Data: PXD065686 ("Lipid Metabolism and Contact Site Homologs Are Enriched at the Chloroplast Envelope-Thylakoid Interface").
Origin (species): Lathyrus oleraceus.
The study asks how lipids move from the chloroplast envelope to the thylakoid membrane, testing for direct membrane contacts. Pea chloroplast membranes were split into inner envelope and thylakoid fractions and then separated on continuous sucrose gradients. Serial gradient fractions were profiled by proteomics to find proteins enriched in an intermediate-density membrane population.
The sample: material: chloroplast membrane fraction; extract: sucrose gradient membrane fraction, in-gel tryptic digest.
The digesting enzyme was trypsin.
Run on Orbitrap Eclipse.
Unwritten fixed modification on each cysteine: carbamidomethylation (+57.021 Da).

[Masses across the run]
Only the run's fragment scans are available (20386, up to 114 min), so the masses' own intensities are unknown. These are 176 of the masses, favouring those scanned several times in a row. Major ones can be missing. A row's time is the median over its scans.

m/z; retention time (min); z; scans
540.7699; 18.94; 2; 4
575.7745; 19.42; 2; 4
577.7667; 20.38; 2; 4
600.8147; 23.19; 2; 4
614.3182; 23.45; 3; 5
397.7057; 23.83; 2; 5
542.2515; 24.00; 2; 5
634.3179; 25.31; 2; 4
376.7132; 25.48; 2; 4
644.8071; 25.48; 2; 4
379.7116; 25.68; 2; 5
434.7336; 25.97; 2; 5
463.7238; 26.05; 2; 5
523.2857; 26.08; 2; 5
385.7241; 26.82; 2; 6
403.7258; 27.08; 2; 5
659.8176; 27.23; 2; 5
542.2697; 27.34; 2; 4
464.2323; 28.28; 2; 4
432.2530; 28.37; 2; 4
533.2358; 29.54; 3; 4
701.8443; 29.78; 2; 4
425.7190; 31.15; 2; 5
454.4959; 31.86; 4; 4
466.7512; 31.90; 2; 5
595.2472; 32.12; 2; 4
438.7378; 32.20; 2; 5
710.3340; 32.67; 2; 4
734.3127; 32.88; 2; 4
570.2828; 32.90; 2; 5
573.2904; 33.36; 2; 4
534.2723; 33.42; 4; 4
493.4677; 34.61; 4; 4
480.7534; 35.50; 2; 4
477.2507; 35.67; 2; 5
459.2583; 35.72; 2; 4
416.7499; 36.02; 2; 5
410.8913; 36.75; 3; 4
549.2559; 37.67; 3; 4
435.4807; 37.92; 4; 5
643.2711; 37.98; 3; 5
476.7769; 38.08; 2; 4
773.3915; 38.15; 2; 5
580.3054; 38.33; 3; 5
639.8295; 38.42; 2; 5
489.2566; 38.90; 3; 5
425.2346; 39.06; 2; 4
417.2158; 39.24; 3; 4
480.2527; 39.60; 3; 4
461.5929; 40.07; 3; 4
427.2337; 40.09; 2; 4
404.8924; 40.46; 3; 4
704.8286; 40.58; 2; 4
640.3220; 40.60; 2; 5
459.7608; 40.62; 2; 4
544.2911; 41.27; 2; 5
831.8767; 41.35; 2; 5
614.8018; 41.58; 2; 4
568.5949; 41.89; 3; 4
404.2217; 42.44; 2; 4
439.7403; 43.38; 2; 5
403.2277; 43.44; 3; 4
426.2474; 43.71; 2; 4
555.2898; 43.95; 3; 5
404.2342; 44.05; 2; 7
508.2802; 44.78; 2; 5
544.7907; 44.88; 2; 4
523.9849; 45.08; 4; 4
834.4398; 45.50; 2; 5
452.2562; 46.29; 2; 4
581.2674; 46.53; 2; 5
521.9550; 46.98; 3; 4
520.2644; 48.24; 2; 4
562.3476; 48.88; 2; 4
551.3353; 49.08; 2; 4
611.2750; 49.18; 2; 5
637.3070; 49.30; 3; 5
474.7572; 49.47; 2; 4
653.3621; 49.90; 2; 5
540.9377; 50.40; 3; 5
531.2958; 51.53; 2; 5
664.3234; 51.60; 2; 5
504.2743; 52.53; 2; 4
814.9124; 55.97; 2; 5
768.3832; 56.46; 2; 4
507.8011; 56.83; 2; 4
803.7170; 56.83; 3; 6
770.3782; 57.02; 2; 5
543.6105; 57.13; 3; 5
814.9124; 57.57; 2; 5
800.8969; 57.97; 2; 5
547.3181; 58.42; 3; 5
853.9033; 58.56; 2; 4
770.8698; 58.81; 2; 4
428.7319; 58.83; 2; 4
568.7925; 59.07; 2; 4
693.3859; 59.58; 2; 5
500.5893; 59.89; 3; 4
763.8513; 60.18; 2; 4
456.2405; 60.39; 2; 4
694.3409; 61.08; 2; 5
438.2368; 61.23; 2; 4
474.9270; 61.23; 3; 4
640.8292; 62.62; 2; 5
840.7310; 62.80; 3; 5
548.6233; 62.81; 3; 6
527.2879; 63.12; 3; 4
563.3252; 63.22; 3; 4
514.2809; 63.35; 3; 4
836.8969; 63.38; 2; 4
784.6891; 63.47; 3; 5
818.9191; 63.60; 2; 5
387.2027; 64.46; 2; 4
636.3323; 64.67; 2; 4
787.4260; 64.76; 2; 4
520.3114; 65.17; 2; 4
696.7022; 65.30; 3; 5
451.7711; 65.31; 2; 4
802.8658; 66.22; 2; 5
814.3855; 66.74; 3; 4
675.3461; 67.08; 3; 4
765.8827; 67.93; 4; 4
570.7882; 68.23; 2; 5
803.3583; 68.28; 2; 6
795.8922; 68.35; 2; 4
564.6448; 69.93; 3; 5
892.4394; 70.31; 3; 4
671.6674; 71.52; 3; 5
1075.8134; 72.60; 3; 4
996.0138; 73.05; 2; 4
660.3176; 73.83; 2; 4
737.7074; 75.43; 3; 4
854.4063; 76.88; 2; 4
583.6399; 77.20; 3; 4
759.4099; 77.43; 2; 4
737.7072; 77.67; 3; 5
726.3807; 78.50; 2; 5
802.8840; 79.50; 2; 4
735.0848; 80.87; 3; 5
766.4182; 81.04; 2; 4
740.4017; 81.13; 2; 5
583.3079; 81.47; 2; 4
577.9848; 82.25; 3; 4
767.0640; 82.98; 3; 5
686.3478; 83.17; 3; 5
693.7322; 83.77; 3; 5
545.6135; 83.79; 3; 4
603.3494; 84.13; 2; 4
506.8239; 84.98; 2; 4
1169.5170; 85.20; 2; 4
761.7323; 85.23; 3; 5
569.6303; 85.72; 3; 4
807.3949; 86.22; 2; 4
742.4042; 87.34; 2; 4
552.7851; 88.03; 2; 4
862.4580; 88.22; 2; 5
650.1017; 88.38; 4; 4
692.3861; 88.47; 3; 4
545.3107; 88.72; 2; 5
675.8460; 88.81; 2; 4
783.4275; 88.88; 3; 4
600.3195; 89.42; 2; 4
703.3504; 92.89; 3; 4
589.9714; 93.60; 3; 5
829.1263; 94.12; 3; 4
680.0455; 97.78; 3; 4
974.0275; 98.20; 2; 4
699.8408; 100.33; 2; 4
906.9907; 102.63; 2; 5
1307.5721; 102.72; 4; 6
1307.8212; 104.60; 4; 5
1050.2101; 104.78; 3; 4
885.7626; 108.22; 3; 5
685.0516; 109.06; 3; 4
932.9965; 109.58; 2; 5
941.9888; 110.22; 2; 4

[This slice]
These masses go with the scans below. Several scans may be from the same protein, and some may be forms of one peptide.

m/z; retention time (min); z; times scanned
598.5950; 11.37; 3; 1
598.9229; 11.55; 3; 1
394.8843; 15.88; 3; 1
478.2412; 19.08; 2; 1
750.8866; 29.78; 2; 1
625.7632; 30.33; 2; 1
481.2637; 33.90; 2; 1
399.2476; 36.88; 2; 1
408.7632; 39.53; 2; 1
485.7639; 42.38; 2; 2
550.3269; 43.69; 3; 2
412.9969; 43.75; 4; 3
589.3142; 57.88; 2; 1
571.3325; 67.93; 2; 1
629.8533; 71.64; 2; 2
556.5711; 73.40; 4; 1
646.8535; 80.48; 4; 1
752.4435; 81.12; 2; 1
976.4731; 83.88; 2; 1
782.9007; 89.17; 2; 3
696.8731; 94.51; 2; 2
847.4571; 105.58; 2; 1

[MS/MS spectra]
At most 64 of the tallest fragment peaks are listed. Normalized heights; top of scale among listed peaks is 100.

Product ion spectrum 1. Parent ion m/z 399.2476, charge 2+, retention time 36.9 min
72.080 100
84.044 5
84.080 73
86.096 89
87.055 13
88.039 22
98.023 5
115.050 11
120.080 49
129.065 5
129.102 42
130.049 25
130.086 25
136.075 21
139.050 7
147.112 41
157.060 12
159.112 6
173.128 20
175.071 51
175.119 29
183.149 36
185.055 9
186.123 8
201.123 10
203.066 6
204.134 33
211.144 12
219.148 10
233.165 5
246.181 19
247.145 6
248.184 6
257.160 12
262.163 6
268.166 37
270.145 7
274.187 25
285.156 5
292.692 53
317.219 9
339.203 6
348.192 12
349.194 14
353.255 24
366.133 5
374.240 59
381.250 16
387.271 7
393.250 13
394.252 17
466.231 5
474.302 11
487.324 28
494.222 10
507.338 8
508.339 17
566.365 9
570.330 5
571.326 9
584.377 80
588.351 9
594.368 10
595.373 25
Top candidate: GGVPIGIGK - 99%
Peak identities: 72.080 [Imm-V]; 84.080 [Imm-K-17]; 86.096 [Imm-L/I]; 87.055 [a2]; 115.050 [b2]; 129.102 [y1-18]; 130.086 [y1-17]; 147.112 [y1]; 183.149 [int. PI-28]; 186.123 [a3]; 204.134 [y2]; 211.144 [int. PI]; 268.166 [int. PIG]; 292.692 [y6^2]; 317.219 [y3]; 374.240 [y4]; 381.250 [int. PIGI]; 487.324 [y5]; 584.377 [y6]
Probable second peptide in the scan: KSDYINSIVR, charge 3, m/z 398.89; its peaks: 175.119 [y1]; 274.187 [y2]; 387.271 [y3]; 474.302 [y4]; 494.222 [b4]; 588.351 [y5]

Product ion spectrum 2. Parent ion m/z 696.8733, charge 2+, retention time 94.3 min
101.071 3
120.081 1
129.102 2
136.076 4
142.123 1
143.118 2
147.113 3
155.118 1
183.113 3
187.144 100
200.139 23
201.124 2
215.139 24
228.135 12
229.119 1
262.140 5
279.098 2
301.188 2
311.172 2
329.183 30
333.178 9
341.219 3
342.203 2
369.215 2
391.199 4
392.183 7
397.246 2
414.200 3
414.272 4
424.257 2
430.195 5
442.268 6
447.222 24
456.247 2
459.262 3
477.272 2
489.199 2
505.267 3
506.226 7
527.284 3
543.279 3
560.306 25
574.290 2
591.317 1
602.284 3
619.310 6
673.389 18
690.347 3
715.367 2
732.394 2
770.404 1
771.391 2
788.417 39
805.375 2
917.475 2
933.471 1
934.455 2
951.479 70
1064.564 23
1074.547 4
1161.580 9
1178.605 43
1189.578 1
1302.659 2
Top candidate: TLNLYDILNADK - 99%
Peak identities: 129.102 [y1-18]; 136.076 [Imm-Y]; 147.113 [y1]; 187.144 [a2]; 200.139 [int. LN-28]; 201.124 [int. DI-28]; 215.139 [b2]; 228.135 [int. LN]; 229.119 [int. DI]; 262.140 [y2]; 279.098 [int. YD]; 301.188 [a3]; 311.172 [b3-18]; 329.183 [b3]; 333.178 [y3]; 341.219 [int. LNL]; 342.203 [int. DIL]; 391.199 [int. NLY]; 392.183 [int. LYD]; 414.200 [int. LNAD]; 414.272 [a4]; 424.257 [b4-18]; 430.195 [y4-17]; 442.268 [b4]; 447.222 [y4]; 456.247 [int. DILN]; 505.267 [int. LYDI]; 506.226 [int. NLYD]; 543.279 [y5-17]; 560.306 [y5]; 673.389 [y6]; 770.404 [y7-18]; 771.391 [y7-17]; 788.417 [y7]; 933.471 [y8-18]; 934.455 [y8-17]; 951.479 [y8]; 1064.564 [y9]; 1161.580 [y10-17]; 1178.605 [y10]

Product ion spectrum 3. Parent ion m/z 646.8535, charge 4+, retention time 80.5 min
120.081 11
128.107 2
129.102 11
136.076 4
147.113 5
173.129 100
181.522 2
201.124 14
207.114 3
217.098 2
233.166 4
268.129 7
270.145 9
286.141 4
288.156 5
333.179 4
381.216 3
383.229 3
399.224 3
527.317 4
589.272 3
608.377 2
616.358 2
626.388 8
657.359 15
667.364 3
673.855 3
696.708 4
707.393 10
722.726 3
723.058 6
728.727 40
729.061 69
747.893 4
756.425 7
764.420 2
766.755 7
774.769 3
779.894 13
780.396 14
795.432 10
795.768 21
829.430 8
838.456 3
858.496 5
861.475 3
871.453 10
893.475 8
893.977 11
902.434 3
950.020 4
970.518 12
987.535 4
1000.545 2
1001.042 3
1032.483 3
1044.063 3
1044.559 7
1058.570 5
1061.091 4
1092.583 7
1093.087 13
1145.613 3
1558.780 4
Top candidate: SLSLPSTIKVPDM(ox)TKVDVPNLGEK - 99%
Peak identities: 129.102 [y1-18]; 147.113 [y1]; 173.129 [a2]; 201.124 [b2]; 268.129 [int. PST-18]; 270.145 [b3-18]; 286.141 [int. PST]; 288.156 [b3]; 333.179 [y3]; 383.229 [b4-18]; 399.224 [int. LPST]; 527.317 [int. PSTIK]; 626.388 [int. PSTIKV]; 657.359 [y6]; 667.364 [y18^3]; 673.855 [y12^2]; 728.727 [y20^3]; 729.061 [y20^3+i]; 747.893 [y14-64^2]; 756.425 [y7]; 779.894 [y14^2]; 780.396 [y14^2+i]; 795.432 [y22^3]; 795.768 [y22^3+i]; 829.430 [y15^2]; 861.475 [y16-64^2]; 871.453 [y8]; 893.475 [y16^2]; 893.977 [y16^2+i]; 950.020 [y17^2]; 970.518 [y9]; 1000.545 [y18^2]; 1001.042 [y18^2+i]; 1044.063 [y19^2]; 1044.559 [y19^2+i]; 1092.583 [y20^2]; 1093.087 [y20^2+i]; 1558.780 [y14]
Probable second peptide in the scan: FSAEEIQELVK, charge 2, m/z 646.84; its peaks: 858.496 [y7]; 987.535 [y8]; 1058.570 [y9]; 1145.613 [y10]

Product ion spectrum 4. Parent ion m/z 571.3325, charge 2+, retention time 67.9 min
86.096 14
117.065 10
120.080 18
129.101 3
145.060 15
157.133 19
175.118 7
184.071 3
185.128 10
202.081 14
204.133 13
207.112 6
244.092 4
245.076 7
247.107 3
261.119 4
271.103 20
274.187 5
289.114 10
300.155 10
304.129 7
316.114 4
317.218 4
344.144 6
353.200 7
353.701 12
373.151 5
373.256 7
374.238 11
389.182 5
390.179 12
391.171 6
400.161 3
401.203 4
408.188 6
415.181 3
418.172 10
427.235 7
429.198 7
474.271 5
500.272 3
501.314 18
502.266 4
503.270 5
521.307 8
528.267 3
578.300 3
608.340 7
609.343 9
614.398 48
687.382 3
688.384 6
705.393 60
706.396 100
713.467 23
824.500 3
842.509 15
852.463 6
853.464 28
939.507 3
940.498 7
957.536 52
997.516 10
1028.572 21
Top candidate: LADEVLQVVR - 99%
Peak identities: 86.096 [Imm-L/I]; 157.133 [a2]; 175.118 [y1]; 185.128 [b2]; 274.187 [y2]; 300.155 [b3]; 316.114 [int. ADE]; 344.144 [int. DEV]; 373.256 [y3]; 401.203 [a4]; 415.181 [int. ADEV]; 429.198 [b4]; 500.272 [a5]; 501.314 [y4]; 528.267 [b5]; 614.398 [y5]; 713.467 [y6]; 824.500 [y7-18]; 842.509 [y7]; 957.536 [y8]; 1028.572 [y9]
Probable second peptide in the scan: SGGSFPSFGLGK, charge 2, m/z 570.79; its peaks: 145.060 [b2]; 202.081 [b3]; 204.133 [y2]; 289.114 [b4]; 317.218 [y3]; 374.238 [y4]; 521.307 [y5]; 608.340 [y6]; 705.393 [y7]; 852.463 [y8]

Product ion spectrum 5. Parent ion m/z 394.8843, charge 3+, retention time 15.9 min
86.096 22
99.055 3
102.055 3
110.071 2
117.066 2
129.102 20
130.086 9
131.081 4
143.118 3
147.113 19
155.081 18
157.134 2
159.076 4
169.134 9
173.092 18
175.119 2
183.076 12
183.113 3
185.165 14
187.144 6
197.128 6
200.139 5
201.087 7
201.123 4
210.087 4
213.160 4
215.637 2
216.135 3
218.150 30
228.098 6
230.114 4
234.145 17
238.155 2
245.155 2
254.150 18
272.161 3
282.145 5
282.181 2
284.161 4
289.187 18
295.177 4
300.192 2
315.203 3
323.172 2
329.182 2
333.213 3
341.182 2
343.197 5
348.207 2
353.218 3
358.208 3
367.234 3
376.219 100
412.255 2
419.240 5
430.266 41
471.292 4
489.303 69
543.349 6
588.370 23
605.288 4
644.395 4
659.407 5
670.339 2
Top candidate: VKDGINHPFR - 90%
Peak identities: 86.096 [Imm-L/I]; 110.071 [Imm-H]; 175.119 [y1]; 315.203 [a3]; 343.197 [b3]; 419.240 [y3]; 670.339 [y5]
Probable second peptide in the scan: EAVISAAK, charge 2, m/z 394.73; its peaks: 147.113 [y1]; 201.087 [b2]; 218.150 [y2]; 289.187 [y3]; 376.219 [y4]; 489.303 [y5]; 588.370 [y6]; 659.407 [y7]

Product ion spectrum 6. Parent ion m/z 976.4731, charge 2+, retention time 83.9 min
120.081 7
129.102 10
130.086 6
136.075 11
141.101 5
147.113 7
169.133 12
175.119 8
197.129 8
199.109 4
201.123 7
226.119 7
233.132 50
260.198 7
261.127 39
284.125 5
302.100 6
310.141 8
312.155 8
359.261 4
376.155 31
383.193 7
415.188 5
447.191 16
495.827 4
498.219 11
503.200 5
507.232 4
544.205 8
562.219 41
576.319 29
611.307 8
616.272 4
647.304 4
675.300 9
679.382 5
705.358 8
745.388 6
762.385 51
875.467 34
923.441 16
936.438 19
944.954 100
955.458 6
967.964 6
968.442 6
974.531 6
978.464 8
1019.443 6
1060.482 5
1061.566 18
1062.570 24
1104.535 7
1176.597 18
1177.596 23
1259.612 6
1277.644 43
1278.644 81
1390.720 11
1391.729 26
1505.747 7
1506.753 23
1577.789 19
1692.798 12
Top candidate: M(ox)LDADITDSVIGEGCVIK - 99%
Peak identities: 129.102 [y1-18]; 130.086 [y1-17]; 147.113 [y1]; 197.129 [b2-64]; 233.132 [a2]; 260.198 [y2]; 261.127 [b2]; 302.100 [int. DAD]; 312.155 [b3-64]; 359.261 [y3]; 376.155 [b3]; 383.193 [b4-64]; 447.191 [b4]; 498.219 [b5-64]; 544.205 [b5-18]; 562.219 [b5]; 576.319 [y5]; 611.307 [b6-64]; 647.304 [a6]; 675.300 [b6]; 705.358 [y6]; 762.385 [y7]; 875.467 [y8]; 967.964 [parent-17^2]; 974.531 [y9]; 1061.566 [y10]; 1176.597 [y11]; 1177.596 [y11+i]; 1277.644 [y12]; 1390.720 [y13]; 1505.747 [y14]

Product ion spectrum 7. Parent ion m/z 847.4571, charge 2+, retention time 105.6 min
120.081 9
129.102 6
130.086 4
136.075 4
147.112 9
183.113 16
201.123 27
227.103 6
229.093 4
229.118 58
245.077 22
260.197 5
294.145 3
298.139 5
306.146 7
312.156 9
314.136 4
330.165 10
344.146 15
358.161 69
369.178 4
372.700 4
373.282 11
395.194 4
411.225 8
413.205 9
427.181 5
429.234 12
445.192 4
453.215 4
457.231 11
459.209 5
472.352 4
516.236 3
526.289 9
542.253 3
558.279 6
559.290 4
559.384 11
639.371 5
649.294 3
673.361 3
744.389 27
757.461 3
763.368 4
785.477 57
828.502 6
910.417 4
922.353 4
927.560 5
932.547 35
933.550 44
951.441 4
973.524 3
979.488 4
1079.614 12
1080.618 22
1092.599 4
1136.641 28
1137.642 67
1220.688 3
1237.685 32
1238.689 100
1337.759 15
Top candidate: LDEVTGFFPESVLLK - 99%
Peak identities: 120.081 [Imm-F]; 129.102 [y1-18]; 130.086 [y1-17]; 147.112 [y1]; 201.123 [a2]; 227.103 [int. PE]; 229.118 [b2]; 245.077 [int. DE]; 260.197 [y2]; 306.146 [int. TGF]; 314.136 [int. PES]; 330.165 [a3]; 344.146 [int. DEV]; 358.161 [b3]; 373.282 [y3]; 413.205 [int. PESV]; 429.234 [a4]; 445.192 [int. DEVT]; 453.215 [int. TGFF]; 457.231 [b4]; 472.352 [y4]; 526.289 [int. PESVL]; 558.279 [b5]; 559.384 [y5]; 639.371 [int. PESVLL]; 785.477 [y7]; 932.547 [y8]; 1079.614 [y9]; 1136.641 [y10]; 1237.685 [y11]

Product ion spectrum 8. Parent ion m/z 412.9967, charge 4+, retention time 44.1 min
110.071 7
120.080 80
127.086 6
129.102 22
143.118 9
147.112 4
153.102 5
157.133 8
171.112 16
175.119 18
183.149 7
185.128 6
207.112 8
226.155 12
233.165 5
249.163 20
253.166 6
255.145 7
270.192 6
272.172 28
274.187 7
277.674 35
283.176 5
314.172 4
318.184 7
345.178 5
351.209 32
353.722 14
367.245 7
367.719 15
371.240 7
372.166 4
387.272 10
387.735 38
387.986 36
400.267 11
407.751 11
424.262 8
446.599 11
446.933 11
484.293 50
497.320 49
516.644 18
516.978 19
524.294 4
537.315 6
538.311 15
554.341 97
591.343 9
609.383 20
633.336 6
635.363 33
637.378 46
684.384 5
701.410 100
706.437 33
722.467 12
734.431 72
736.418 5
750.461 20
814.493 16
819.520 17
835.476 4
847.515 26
Top candidate: TPLRPGGGVIFGPKPR - 99%
Peak identities: 120.080 [Imm-F]; 171.112 [a2]; 175.119 [y1]; 226.155 [int. PK]; 249.163 [y4^2]; 255.145 [y2-17]; 270.192 [int. LR]; 272.172 [y2]; 277.674 [y5^2]; 283.176 [b5^2]; 351.209 [y6^2]; 367.245 [int. PLR]; 387.735 [y15^4]; 387.986 [y15^4+i]; 400.267 [y3]; 407.751 [y7^2]; 446.599 [y13^3]; 446.933 [y13^3+i]; 484.293 [y14^3]; 497.320 [y4]; 516.644 [y15^3]; 516.978 [y15^3+i]; 537.315 [y5-17]; 554.341 [y5]; 591.343 [y12^2]; 684.384 [y6-17]; 701.410 [y6]; 814.493 [y7]; 835.476 [b9]

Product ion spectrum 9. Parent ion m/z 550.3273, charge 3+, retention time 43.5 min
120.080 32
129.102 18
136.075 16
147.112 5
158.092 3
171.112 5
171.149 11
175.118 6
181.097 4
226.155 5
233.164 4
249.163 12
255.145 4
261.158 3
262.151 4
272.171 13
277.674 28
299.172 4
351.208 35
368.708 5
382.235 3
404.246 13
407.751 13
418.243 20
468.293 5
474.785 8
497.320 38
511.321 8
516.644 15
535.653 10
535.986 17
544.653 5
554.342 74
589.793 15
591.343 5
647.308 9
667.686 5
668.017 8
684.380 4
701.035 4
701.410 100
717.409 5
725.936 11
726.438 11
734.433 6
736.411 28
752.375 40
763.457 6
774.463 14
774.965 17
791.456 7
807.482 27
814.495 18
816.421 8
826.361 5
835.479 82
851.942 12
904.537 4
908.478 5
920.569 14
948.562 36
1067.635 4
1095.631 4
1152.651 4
Same neutral mass as scan 8, in a different charge state. The peaks in common include scan 8's y5, y5^2, y6, y6^2, y7, y7^2, y12^2 and y15^3.
Top candidate: TPLRPGGGVIFGPKPR - 99%
Peak identities: 120.080 [Imm-F]; 158.092 [y1-17]; 171.112 [a2]; 175.118 [y1]; 181.097 [b2-18]; 226.155 [int. PK]; 233.164 [int. IF-28]; 249.163 [y4^2]; 255.145 [y2-17]; 261.158 [int. IF]; 272.171 [y2]; 277.674 [y5^2]; 351.208 [y6^2]; 368.708 [b8^2]; 407.751 [y7^2]; 418.243 [b9^2]; 468.293 [b4]; 474.785 [b10^2]; 497.320 [y4]; 516.644 [y15^3]; 544.653 [parent-17^3]; 554.342 [y5]; 591.343 [y12^2]; 684.380 [y6-17]; 701.410 [y6]; 725.936 [y14^2]; 726.438 [y14^2+i]; 736.411 [b8]; 774.463 [y15^2]; 774.965 [y15^2+i]; 807.482 [a9]; 814.495 [y7]; 835.479 [b9]; 920.569 [a10]; 948.562 [b10]; 1067.635 [a11]; 1095.631 [b11]; 1152.651 [b12]

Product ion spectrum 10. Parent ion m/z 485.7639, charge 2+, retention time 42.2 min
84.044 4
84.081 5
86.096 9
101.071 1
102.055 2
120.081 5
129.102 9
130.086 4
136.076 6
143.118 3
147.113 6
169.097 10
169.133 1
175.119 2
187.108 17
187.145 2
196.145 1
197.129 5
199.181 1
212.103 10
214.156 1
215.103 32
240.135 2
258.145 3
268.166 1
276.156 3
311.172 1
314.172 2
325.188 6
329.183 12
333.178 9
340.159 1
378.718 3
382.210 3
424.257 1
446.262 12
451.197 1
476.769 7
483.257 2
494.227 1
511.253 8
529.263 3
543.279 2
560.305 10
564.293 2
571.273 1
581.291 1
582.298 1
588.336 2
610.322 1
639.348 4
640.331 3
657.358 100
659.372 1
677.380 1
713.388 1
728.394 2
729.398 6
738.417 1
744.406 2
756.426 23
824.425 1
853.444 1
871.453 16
Against scan 3, this peptide measures about 1613.87 Da lighter. Shared peaks include scan 3's y1, y3, y6, y7 and y8.
Top candidate: VDVPNLGEK - 99%
Peak identities: 84.044 [Imm-E-18]; 84.081 [Imm-K-17]; 86.096 [Imm-L/I]; 102.055 [Imm-E]; 129.102 [y1-18]; 130.086 [y1-17]; 147.113 [y1]; 169.133 [int. VP-28]; 187.108 [a2]; 197.129 [int. VP]; 212.103 [int. PN]; 215.103 [b2]; 258.145 [y2-18]; 276.156 [y2]; 311.172 [int. VPN]; 314.172 [b3]; 325.188 [int. PNL]; 329.183 [y6^2]; 333.178 [y3]; 378.718 [y7^2]; 382.210 [int. PNLG]; 424.257 [int. VPNL]; 446.262 [y4]; 511.253 [int. PNLGE]; 543.279 [y5-17]; 560.305 [y5]; 639.348 [y6-18]; 640.331 [y6-17]; 657.358 [y6]; 738.417 [y7-18]; 756.426 [y7]; 853.444 [y8-18]; 871.453 [y8]

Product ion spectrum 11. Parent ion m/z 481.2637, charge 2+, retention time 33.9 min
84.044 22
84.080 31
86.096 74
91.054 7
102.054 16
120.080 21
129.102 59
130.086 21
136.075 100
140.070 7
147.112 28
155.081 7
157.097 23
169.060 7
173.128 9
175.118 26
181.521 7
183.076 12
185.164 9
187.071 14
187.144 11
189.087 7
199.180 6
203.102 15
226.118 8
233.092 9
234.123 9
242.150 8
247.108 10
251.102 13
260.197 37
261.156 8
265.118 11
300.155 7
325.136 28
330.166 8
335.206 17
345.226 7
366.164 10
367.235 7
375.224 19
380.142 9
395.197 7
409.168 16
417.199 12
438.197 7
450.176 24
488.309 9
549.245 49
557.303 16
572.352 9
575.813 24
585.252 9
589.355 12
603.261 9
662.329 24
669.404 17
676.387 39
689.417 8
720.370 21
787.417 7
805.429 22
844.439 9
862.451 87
Top candidate: VGESTLDIK - 99%
Peak identities: 84.044 [Imm-E-18]; 84.080 [Imm-K-17]; 86.096 [Imm-L/I]; 102.054 [Imm-E]; 129.102 [a2]; 130.086 [y1-17]; 147.112 [y1]; 157.097 [b2]; 260.197 [y2]; 330.166 [int. TLD]; 375.224 [y3]; 417.199 [int. STLD]; 488.309 [y4]; 589.355 [y5]; 676.387 [y6]; 787.417 [y7-18]; 805.429 [y7]; 844.439 [y8-18]; 862.451 [y8]
Probable second peptide in the scan: EGLIVCDR, charge 2, m/z 481.24; its peaks: 175.118 [y1]; 187.071 [b2]; 300.155 [b3]; 450.176 [y3]; 549.245 [y4]; 662.329 [y5]

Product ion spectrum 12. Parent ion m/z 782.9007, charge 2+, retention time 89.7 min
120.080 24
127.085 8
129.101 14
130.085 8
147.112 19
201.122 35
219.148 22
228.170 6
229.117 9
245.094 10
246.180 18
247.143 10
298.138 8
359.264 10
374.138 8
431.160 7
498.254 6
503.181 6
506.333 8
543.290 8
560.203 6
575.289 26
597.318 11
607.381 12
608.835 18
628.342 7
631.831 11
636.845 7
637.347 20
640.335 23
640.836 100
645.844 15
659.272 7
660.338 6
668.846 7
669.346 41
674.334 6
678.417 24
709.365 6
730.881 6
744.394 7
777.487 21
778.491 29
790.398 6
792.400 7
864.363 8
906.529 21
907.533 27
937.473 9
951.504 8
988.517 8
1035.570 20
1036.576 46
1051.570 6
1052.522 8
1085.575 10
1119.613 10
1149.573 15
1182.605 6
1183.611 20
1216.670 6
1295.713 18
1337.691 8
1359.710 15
Top candidate: DLGPM(ox)EEVATFLVK - 99%
Peak identities: 120.080 [Imm-F]; 129.101 [y1-18]; 130.085 [y1-17]; 147.112 [y1]; 201.122 [a2]; 228.170 [y2-18]; 229.117 [b2]; 246.180 [y2]; 359.264 [y3]; 374.138 [int. PM(ox)E]; 431.160 [int. GPM(ox)E]; 503.181 [int. PM(ox)EE]; 506.333 [y4]; 607.381 [y5]; 636.845 [y12-64^2]; 640.335 [y11^2]; 659.272 [b6]; 660.338 [y12-17^2]; 668.846 [y12^2]; 678.417 [y6]; 777.487 [y7]; 906.529 [y8]; 1035.570 [y9]; 1182.605 [y10]
Probable second peptide in the scan: VFSIDTVVKPLPPVM(ox)AYNVSR, charge 3, m/z 783.43; its peaks: 247.143 [b2]; 709.365 [y6]; 1052.522 [y9]; 1149.573 [y10]; 1359.710 [y12]

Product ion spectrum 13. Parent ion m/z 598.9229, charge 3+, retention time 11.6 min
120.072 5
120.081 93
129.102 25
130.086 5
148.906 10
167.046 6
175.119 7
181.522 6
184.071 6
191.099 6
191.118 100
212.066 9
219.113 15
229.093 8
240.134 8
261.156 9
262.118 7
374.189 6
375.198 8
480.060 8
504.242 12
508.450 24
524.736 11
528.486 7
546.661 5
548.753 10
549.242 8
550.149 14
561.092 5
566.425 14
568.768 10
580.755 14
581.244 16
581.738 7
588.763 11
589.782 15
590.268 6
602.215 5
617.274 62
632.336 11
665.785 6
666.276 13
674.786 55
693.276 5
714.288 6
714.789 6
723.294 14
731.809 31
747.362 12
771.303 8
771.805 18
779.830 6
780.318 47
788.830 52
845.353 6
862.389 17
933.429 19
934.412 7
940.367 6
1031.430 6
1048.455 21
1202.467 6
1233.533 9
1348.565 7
Top candidate: AFNNN(deam)GQDADDKENNK - 98%
Peak identities: 120.081 [Imm-F]; 129.102 [y1-18]; 130.086 [y1-17]; 191.118 [a2]; 219.113 [b2]; 229.093 [int. NN]; 261.156 [y2]; 262.118 [int. FN]; 374.189 [y6^2]; 375.198 [y3]; 504.242 [y4]; 524.736 [y9^2]; 588.763 [y10^2]; 602.215 [b6-17]; 617.274 [y11^2]; 632.336 [y5]; 665.785 [y12-18^2]; 666.276 [y12-17^2]; 674.786 [y12^2]; 723.294 [y13-17^2]; 731.809 [y13^2]; 747.362 [y6]; 779.830 [y14-18^2]; 780.318 [y14-17^2]; 788.830 [y14^2]; 845.353 [y7-17]; 862.389 [y7]; 933.429 [y8]; 1031.430 [y9-17]; 1048.455 [y9]; 1233.533 [y11]; 1348.565 [y12]

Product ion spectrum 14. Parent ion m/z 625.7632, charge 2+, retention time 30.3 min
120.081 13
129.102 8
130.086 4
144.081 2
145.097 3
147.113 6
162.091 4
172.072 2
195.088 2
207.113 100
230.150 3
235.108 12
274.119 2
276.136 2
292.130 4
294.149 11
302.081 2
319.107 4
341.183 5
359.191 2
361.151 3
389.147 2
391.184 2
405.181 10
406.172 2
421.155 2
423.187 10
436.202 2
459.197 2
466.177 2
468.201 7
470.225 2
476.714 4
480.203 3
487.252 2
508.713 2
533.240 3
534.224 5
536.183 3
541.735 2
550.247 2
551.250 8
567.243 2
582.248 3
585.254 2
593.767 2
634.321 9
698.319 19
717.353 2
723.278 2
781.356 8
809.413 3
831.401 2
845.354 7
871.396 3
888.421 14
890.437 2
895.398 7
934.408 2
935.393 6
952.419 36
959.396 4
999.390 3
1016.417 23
Top candidate: SFGNM(ox)FQEM(ox)K - 99%
Peak identities: 120.081 [Imm-F]; 129.102 [y1-18]; 130.086 [y1-17]; 147.113 [y1]; 172.072 [int. GN]; 207.113 [a2]; 230.150 [y2-64]; 235.108 [b2]; 274.119 [b3-18]; 276.136 [y2-18]; 292.130 [b3]; 294.149 [y2]; 319.107 [int. GNM(ox)]; 359.191 [y3-64]; 389.147 [b4-17]; 405.181 [y3-18]; 406.172 [b4]; 423.187 [y3]; 466.177 [int. FGNM(ox)]; 476.714 [y8-64^2]; 480.203 [y7^2]; 487.252 [y4-64]; 508.713 [y8^2]; 533.240 [y4-18]; 534.224 [y4-17]; 536.183 [b5-17]; 550.247 [y9-64^2]; 551.250 [y4]; 582.248 [y9^2]; 593.767 [parent-64^2]; 634.321 [y5-64]; 698.319 [y5]; 781.356 [y6-64]; 845.354 [y6]; 895.398 [y7-64]; 952.419 [y8-64]; 959.396 [y7]; 999.390 [y8-17]; 1016.417 [y8]

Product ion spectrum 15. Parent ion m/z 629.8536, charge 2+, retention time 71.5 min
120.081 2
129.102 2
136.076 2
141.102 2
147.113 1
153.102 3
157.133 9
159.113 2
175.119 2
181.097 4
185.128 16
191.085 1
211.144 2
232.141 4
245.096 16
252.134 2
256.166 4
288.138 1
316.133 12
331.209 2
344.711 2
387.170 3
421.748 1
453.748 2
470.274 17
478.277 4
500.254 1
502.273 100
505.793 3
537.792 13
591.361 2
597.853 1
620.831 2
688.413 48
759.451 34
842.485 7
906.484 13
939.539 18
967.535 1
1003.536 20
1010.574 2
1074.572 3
Top candidate: LAAPM(ox)APLFVGR - 99%
Peak identities: 120.081 [Imm-F]; 157.133 [a2]; 175.119 [y1]; 185.128 [b2]; 211.144 [int. PL]; 232.141 [y2]; 245.096 [int. PM(ox)]; 256.166 [b3]; 316.133 [int. APM(ox)]; 331.209 [y3]; 344.711 [y6^2]; 387.170 [int. AAPM(ox)]; 421.748 [y8-64^2]; 453.748 [y8^2]; 470.274 [y9-64^2]; 478.277 [y4]; 500.254 [b5]; 502.273 [y9^2]; 505.793 [y10-64^2]; 537.792 [y10^2]; 591.361 [y5]; 597.853 [parent-64^2]; 688.413 [y6]; 759.451 [y7]; 842.485 [y8-64]; 906.484 [y8]; 939.539 [y9-64]; 1003.536 [y9]; 1010.574 [y10-64]; 1074.572 [y10]

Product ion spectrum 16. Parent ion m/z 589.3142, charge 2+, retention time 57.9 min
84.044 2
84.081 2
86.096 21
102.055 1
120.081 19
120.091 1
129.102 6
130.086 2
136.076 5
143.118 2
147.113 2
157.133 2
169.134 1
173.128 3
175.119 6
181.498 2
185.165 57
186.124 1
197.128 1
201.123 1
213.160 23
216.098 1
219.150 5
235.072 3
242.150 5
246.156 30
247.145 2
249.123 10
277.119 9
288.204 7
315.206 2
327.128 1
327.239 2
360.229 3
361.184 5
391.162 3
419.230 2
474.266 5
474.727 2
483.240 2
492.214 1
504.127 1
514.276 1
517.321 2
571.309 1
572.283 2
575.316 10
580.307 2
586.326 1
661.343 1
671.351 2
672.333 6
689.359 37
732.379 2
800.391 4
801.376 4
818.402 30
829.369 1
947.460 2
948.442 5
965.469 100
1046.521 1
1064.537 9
Top candidate: IVFENTLDAR - 99%
Peak identities: 84.044 [Imm-E-18]; 86.096 [Imm-L/I]; 102.055 [Imm-E]; 120.081 [Imm-F]; 175.119 [y1]; 185.165 [a2]; 213.160 [b2]; 216.098 [int. NT]; 219.150 [int. VF-28]; 246.156 [y2]; 247.145 [int. VF]; 249.123 [int. FE-28]; 277.119 [int. FE]; 360.229 [b3]; 361.184 [y3]; 391.162 [int. FEN]; 474.266 [y4]; 474.727 [y8-17^2]; 483.240 [y8^2]; 575.316 [y5]; 580.307 [parent-18^2]; 671.351 [y6-18]; 672.333 [y6-17]; 689.359 [y6]; 800.391 [y7-18]; 801.376 [y7-17]; 818.402 [y7]; 947.460 [y8-18]; 948.442 [y8-17]; 965.469 [y8]; 1046.521 [y9-18]; 1064.537 [y9]

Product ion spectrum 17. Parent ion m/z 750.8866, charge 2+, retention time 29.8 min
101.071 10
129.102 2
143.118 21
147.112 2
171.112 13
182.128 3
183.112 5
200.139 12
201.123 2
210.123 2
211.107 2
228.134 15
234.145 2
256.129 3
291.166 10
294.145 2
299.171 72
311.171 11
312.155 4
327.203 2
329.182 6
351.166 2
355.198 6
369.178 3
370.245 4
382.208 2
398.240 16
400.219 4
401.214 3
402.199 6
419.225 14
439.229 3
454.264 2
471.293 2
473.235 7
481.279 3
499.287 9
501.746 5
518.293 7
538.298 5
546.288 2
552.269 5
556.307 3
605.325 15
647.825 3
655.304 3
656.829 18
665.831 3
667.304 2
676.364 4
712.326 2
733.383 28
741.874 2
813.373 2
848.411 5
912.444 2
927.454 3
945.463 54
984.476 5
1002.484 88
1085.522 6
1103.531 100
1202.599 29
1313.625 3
Top candidate: AVQVTGPDGASVQGSK - 99%
Peak identities: 101.071 [Imm-Q]; 129.102 [y1-18]; 143.118 [a2]; 147.112 [y1]; 171.112 [b2]; 183.112 [int. VT-18]; 200.139 [int. VQ-28]; 201.123 [int. VT]; 228.134 [int. VQ]; 234.145 [y2]; 256.129 [int. TGP]; 291.166 [y3]; 299.171 [b3]; 311.171 [int. QVT-18]; 327.203 [int. VQV]; 329.182 [int. QVT]; 355.198 [int. VTGP]; 370.245 [a4]; 398.240 [b4]; 401.214 [y4-18]; 402.199 [y4-17]; 419.225 [y4]; 471.293 [a5]; 473.235 [y10^2]; 481.279 [b5-18]; 499.287 [b5]; 501.746 [y11^2]; 518.293 [y5]; 538.298 [b6-18]; 552.269 [y12^2]; 556.307 [b6]; 605.325 [y6]; 656.829 [y14-18^2]; 665.831 [y14^2]; 676.364 [y7]; 733.383 [y8]; 741.874 [parent-18^2]; 848.411 [y9]; 927.454 [y10-18]; 945.463 [y10]; 984.476 [y11-18]; 1002.484 [y11]; 1085.522 [y12-18]; 1103.531 [y12]; 1202.599 [y13]; 1313.625 [y14-17]

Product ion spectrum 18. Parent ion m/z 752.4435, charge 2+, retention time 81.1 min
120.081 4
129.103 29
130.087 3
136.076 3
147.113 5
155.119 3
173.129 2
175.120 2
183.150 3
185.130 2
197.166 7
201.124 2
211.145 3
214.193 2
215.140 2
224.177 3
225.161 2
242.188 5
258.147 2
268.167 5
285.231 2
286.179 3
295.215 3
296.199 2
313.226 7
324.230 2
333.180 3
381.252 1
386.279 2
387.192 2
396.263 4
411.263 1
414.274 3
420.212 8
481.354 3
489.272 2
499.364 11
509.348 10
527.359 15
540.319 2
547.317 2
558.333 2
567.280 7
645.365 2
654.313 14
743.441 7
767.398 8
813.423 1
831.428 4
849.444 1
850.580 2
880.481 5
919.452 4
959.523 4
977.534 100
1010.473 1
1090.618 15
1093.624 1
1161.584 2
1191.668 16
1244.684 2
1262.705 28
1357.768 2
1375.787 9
Top candidate: KLATLPLLSFSGEK - 99%
Peak identities: 120.081 [Imm-F]; 129.103 [y1-18]; 130.087 [y1-17]; 147.113 [y1]; 173.129 [int. LS-28]; 183.150 [int. LP-28]; 185.130 [int. LA]; 201.124 [int. LS]; 211.145 [int. LP]; 214.193 [a2]; 215.140 [int. TL]; 224.177 [b2-18]; 225.161 [b2-17]; 242.188 [b2]; 258.147 [y2-18]; 268.167 [int. LAT-18]; 285.231 [a3]; 286.179 [int. LAT]; 295.215 [b3-18]; 296.199 [b3-17]; 313.226 [b3]; 324.230 [int. LPL]; 333.180 [y3]; 386.279 [a4]; 396.263 [b4-18]; 411.263 [int. PLLS]; 414.274 [b4]; 420.212 [y4]; 489.272 [y9^2]; 499.364 [a5]; 509.348 [b5-18]; 527.359 [b5]; 558.333 [int. PLLSF]; 567.280 [y5]; 645.365 [int. PLLSFS]; 654.313 [y6]; 743.441 [parent-18^2]; 767.398 [y7]; 850.580 [b8]; 880.481 [y8]; 959.523 [y9-18]; 977.534 [y9]; 1090.618 [y10]; 1191.668 [y11]; 1244.684 [y12-18]; 1262.705 [y12]; 1357.768 [b13]; 1375.787 [y13]

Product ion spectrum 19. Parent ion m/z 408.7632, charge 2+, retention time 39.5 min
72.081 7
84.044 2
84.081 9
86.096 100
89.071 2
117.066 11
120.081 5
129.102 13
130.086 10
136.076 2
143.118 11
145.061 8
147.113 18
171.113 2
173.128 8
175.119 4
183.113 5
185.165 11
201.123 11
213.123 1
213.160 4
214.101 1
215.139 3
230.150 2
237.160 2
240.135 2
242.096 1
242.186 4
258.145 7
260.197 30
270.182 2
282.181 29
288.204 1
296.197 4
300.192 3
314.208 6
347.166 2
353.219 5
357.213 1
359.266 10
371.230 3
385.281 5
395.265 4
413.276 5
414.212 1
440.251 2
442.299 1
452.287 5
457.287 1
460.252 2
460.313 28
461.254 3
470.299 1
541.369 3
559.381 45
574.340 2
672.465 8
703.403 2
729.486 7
Top candidate: SGIVTVIK - 99%
Peak identities: 72.081 [Imm-V]; 84.081 [Imm-K-17]; 86.096 [Imm-L/I]; 117.066 [a2]; 129.102 [y1-18]; 130.086 [y1-17]; 143.118 [int. GI-28]; 145.061 [b2]; 147.113 [y1]; 171.113 [int. GI]; 173.128 [int. VT-28]; 183.113 [int. VT-18]; 185.165 [int. IV-28]; 201.123 [int. VT]; 213.160 [int. IV]; 230.150 [a3]; 240.135 [b3-18]; 242.186 [y2-18]; 258.145 [b3]; 260.197 [y2]; 270.182 [int. GIV]; 282.181 [int. VTV-18]; 296.197 [int. IVT-18]; 300.192 [int. VTV]; 314.208 [int. IVT]; 357.213 [b4]; 359.266 [y3]; 371.230 [int. GIVT]; 413.276 [int. IVTV]; 440.251 [b5-18]; 442.299 [y4-18]; 460.313 [y4]; 541.369 [y5-18]; 559.381 [y5]; 672.465 [y6]; 729.486 [y7]

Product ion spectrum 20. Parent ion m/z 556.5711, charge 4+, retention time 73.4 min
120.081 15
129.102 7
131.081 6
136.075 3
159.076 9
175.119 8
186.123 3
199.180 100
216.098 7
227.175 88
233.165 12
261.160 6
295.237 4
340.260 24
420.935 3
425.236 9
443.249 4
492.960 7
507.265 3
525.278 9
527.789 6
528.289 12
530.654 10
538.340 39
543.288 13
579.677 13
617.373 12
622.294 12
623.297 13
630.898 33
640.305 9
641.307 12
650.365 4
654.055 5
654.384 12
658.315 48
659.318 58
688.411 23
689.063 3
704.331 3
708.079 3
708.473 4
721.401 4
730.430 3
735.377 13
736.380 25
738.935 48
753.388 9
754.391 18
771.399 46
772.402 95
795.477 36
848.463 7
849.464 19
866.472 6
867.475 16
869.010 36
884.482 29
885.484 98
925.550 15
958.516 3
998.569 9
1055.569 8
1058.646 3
Top candidate: TGSQLFLTDGKPNRPPLLLR - 99%
Peak identities: 120.081 [Imm-F]; 131.081 [a2]; 159.076 [b2]; 175.119 [y1]; 340.260 [int. LLL]; 420.935 [y11^3]; 492.960 [y13^3]; 530.654 [y14^3]; 538.340 [y9^2]; 579.677 [y15^3]; 617.373 [y16^3]; 630.898 [y11^2]; 688.411 [y12^2]; 689.063 [y18^3]; 708.079 [y19^3]; 708.473 [y6]; 738.935 [y13^2]; 795.477 [y14^2]; 869.010 [y15^2]; 925.550 [y16^2]; 1058.646 [y9-17]

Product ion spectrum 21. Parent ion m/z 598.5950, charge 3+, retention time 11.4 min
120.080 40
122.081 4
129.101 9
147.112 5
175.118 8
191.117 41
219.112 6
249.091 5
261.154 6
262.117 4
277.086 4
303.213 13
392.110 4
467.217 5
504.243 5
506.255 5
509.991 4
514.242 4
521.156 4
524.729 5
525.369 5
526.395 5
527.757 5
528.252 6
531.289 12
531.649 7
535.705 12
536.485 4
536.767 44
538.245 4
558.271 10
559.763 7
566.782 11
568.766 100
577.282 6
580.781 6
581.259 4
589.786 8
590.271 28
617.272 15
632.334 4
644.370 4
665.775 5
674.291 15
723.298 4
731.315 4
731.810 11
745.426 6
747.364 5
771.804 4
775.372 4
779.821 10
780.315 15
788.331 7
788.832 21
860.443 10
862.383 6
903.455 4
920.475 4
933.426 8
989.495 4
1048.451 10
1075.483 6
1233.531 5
Compared with scan 13, this peptide measures about 0.98 Da lighter. Recurring here: scan 13's y5, y6, y7, y8, y9, y9^2, y11 and y11^2. Shifted by that mass, divided by the ion's charge: that scan's y12^2 to 674.291, y13^2 to 731.315, y14^2 to 788.331.
Top candidate: AFNNNGQDADDKENNK - 99%
Peak identities: 120.080 [Imm-F]; 129.101 [y1-18]; 147.112 [y1]; 191.117 [a2]; 219.112 [b2]; 261.154 [y2]; 467.217 [y8^2]; 504.243 [y4]; 524.729 [y9^2]; 617.272 [y11^2]; 632.334 [y5]; 665.775 [y12-17^2]; 674.291 [y12^2]; 731.315 [y13^2]; 747.364 [y6]; 779.821 [y14-17^2]; 788.331 [y14^2]; 862.383 [y7]; 933.426 [y8]; 1048.451 [y9]; 1233.531 [y11]

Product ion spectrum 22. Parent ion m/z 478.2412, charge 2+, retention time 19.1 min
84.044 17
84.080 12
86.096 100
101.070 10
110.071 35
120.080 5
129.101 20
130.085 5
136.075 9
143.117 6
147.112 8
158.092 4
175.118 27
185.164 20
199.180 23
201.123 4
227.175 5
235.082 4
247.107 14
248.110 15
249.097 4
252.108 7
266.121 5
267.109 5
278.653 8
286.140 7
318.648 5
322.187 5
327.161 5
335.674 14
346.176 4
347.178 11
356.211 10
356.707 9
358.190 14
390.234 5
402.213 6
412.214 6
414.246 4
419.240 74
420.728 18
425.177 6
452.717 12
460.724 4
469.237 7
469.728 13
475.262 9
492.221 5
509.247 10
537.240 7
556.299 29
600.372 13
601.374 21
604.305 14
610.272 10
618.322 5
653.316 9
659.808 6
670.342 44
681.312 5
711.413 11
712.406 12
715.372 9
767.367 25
Relative to scan 5, the neutral mass is about 227.16 Da lighter. Recurring here: that scan's y1, y3 and y5.
Top candidate: DGINHPFR - 99%
Peak identities: 86.096 [Imm-L/I]; 110.071 [Imm-H]; 120.080 [Imm-F]; 158.092 [y1-17]; 175.118 [y1]; 252.108 [int. NH]; 278.653 [y4^2]; 286.140 [b3]; 322.187 [y2]; 327.161 [y5-17^2]; 335.674 [y5^2]; 402.213 [y3-17]; 412.214 [y7-17^2]; 419.240 [y3]; 420.728 [y7^2]; 469.237 [parent-18^2]; 469.728 [parent-17^2]; 509.247 [a5]; 537.240 [b5]; 556.299 [y4]; 653.316 [y5-17]; 670.342 [y5]

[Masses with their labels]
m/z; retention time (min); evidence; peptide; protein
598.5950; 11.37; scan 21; AFNNNGQDADDKENNK; Uncharacterized protein (A0A9D4WRB0)
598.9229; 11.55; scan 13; AFNNN(deam)GQDADDKENNK; Uncharacterized protein (A0A9D4WRB0)
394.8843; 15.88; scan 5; VKDGINHPFR; Uncharacterized protein (A0A9D4WRB0)
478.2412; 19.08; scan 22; DGINHPFR; Uncharacterized protein (A0A9D4WRB0)
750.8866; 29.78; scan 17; AVQVTGPDGASVQGSK; Uncharacterized protein (A0A9D4VQJ5)
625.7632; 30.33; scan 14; SFGNM(ox)FQEM(ox)K; Uncharacterized protein (A0A9D4WRB0)
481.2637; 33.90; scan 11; VGESTLDIK; Large ribosomal subunit protein uL4c (A0A9D4XMU7)
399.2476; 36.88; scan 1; GGVPIGIGK; Glucose-1-phosphate adenylyltransferase (A0A9D5AFT4)
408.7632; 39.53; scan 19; SGIVTVIK; Glucose-1-phosphate adenylyltransferase (A0A9D5AFT4)
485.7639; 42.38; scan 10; VDVPNLGEK; Uncharacterized protein (A0A9D4WRB0)
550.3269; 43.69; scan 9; TPLRPGGGVIFGPKPR; Large ribosomal subunit protein uL4c (A0A9D4XMU7)
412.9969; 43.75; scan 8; TPLRPGGGVIFGPKPR; Large ribosomal subunit protein uL4c (A0A9D4XMU7)
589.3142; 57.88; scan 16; IVFENTLDAR; V-type proton ATPase subunit E1 (A0A9D5B8X4)
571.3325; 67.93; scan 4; LADEVLQVVR; DUF676 domain-containing protein (A0A9D4VKI8)
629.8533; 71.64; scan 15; LAAPM(ox)APLFVGR; DUF676 domain-containing protein (A0A9D4VKI8)
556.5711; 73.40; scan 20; TGSQLFLTDGKPNRPPLLLR; DUF676 domain-containing protein (A0A9D4VKI8)
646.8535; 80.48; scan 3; SLSLPSTIKVPDM(ox)TKVDVPNLGEK; Uncharacterized protein (A0A9D4WRB0)
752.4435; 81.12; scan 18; KLATLPLLSFSGEK; Large ribosomal subunit protein uL4c (A0A9D4XMU7)
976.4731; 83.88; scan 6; M(ox)LDADITDSVIGEGCVIK; Glucose-1-phosphate adenylyltransferase (A0A9D5AFT4)
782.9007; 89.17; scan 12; DLGPM(ox)EEVATFLVK; PsbP C-terminal domain-containing protein (A0A9D4WJD8)
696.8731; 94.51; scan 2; TLNLYDILNADK; Large ribosomal subunit protein uL4c (A0A9D4XMU7)
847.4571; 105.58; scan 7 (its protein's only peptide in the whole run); LDEVTGFFPESVLLK; 30S ribosomal protein S6 (A0A9D5BN81) (rests on one peptide)

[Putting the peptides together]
- Scans 1, 6 and 19: 3 peptides of Glucose-1-phosphate adenylyltransferase (KIW84_053106, A0A9D5AFT4). These scans cover residues 388-405, 450-458 and 499-506 of its 516 residues.
- Scans 2, 8, 9, 11 and 18: 4 peptides of Large ribosomal subunit protein uL4c (KIW84_046333, A0A9D4XMU7). These scans cover residues 53-75, 133-148 and 236-247 of its 313 residues.
- Scans 3, 5, 10, 13, 14, 21 and 22: 6 peptides of Uncharacterized protein (KIW84_052904, A0A9D4WRB0). These scans cover residues 134-153 and 156-195 of its 195 residues.
- Scans 4, 15 and 20: 3 peptides of DUF676 domain-containing protein (KIW84_071827, A0A9D4VKI8). These scans cover residues 151-160 and 256-287 of its 457 residues.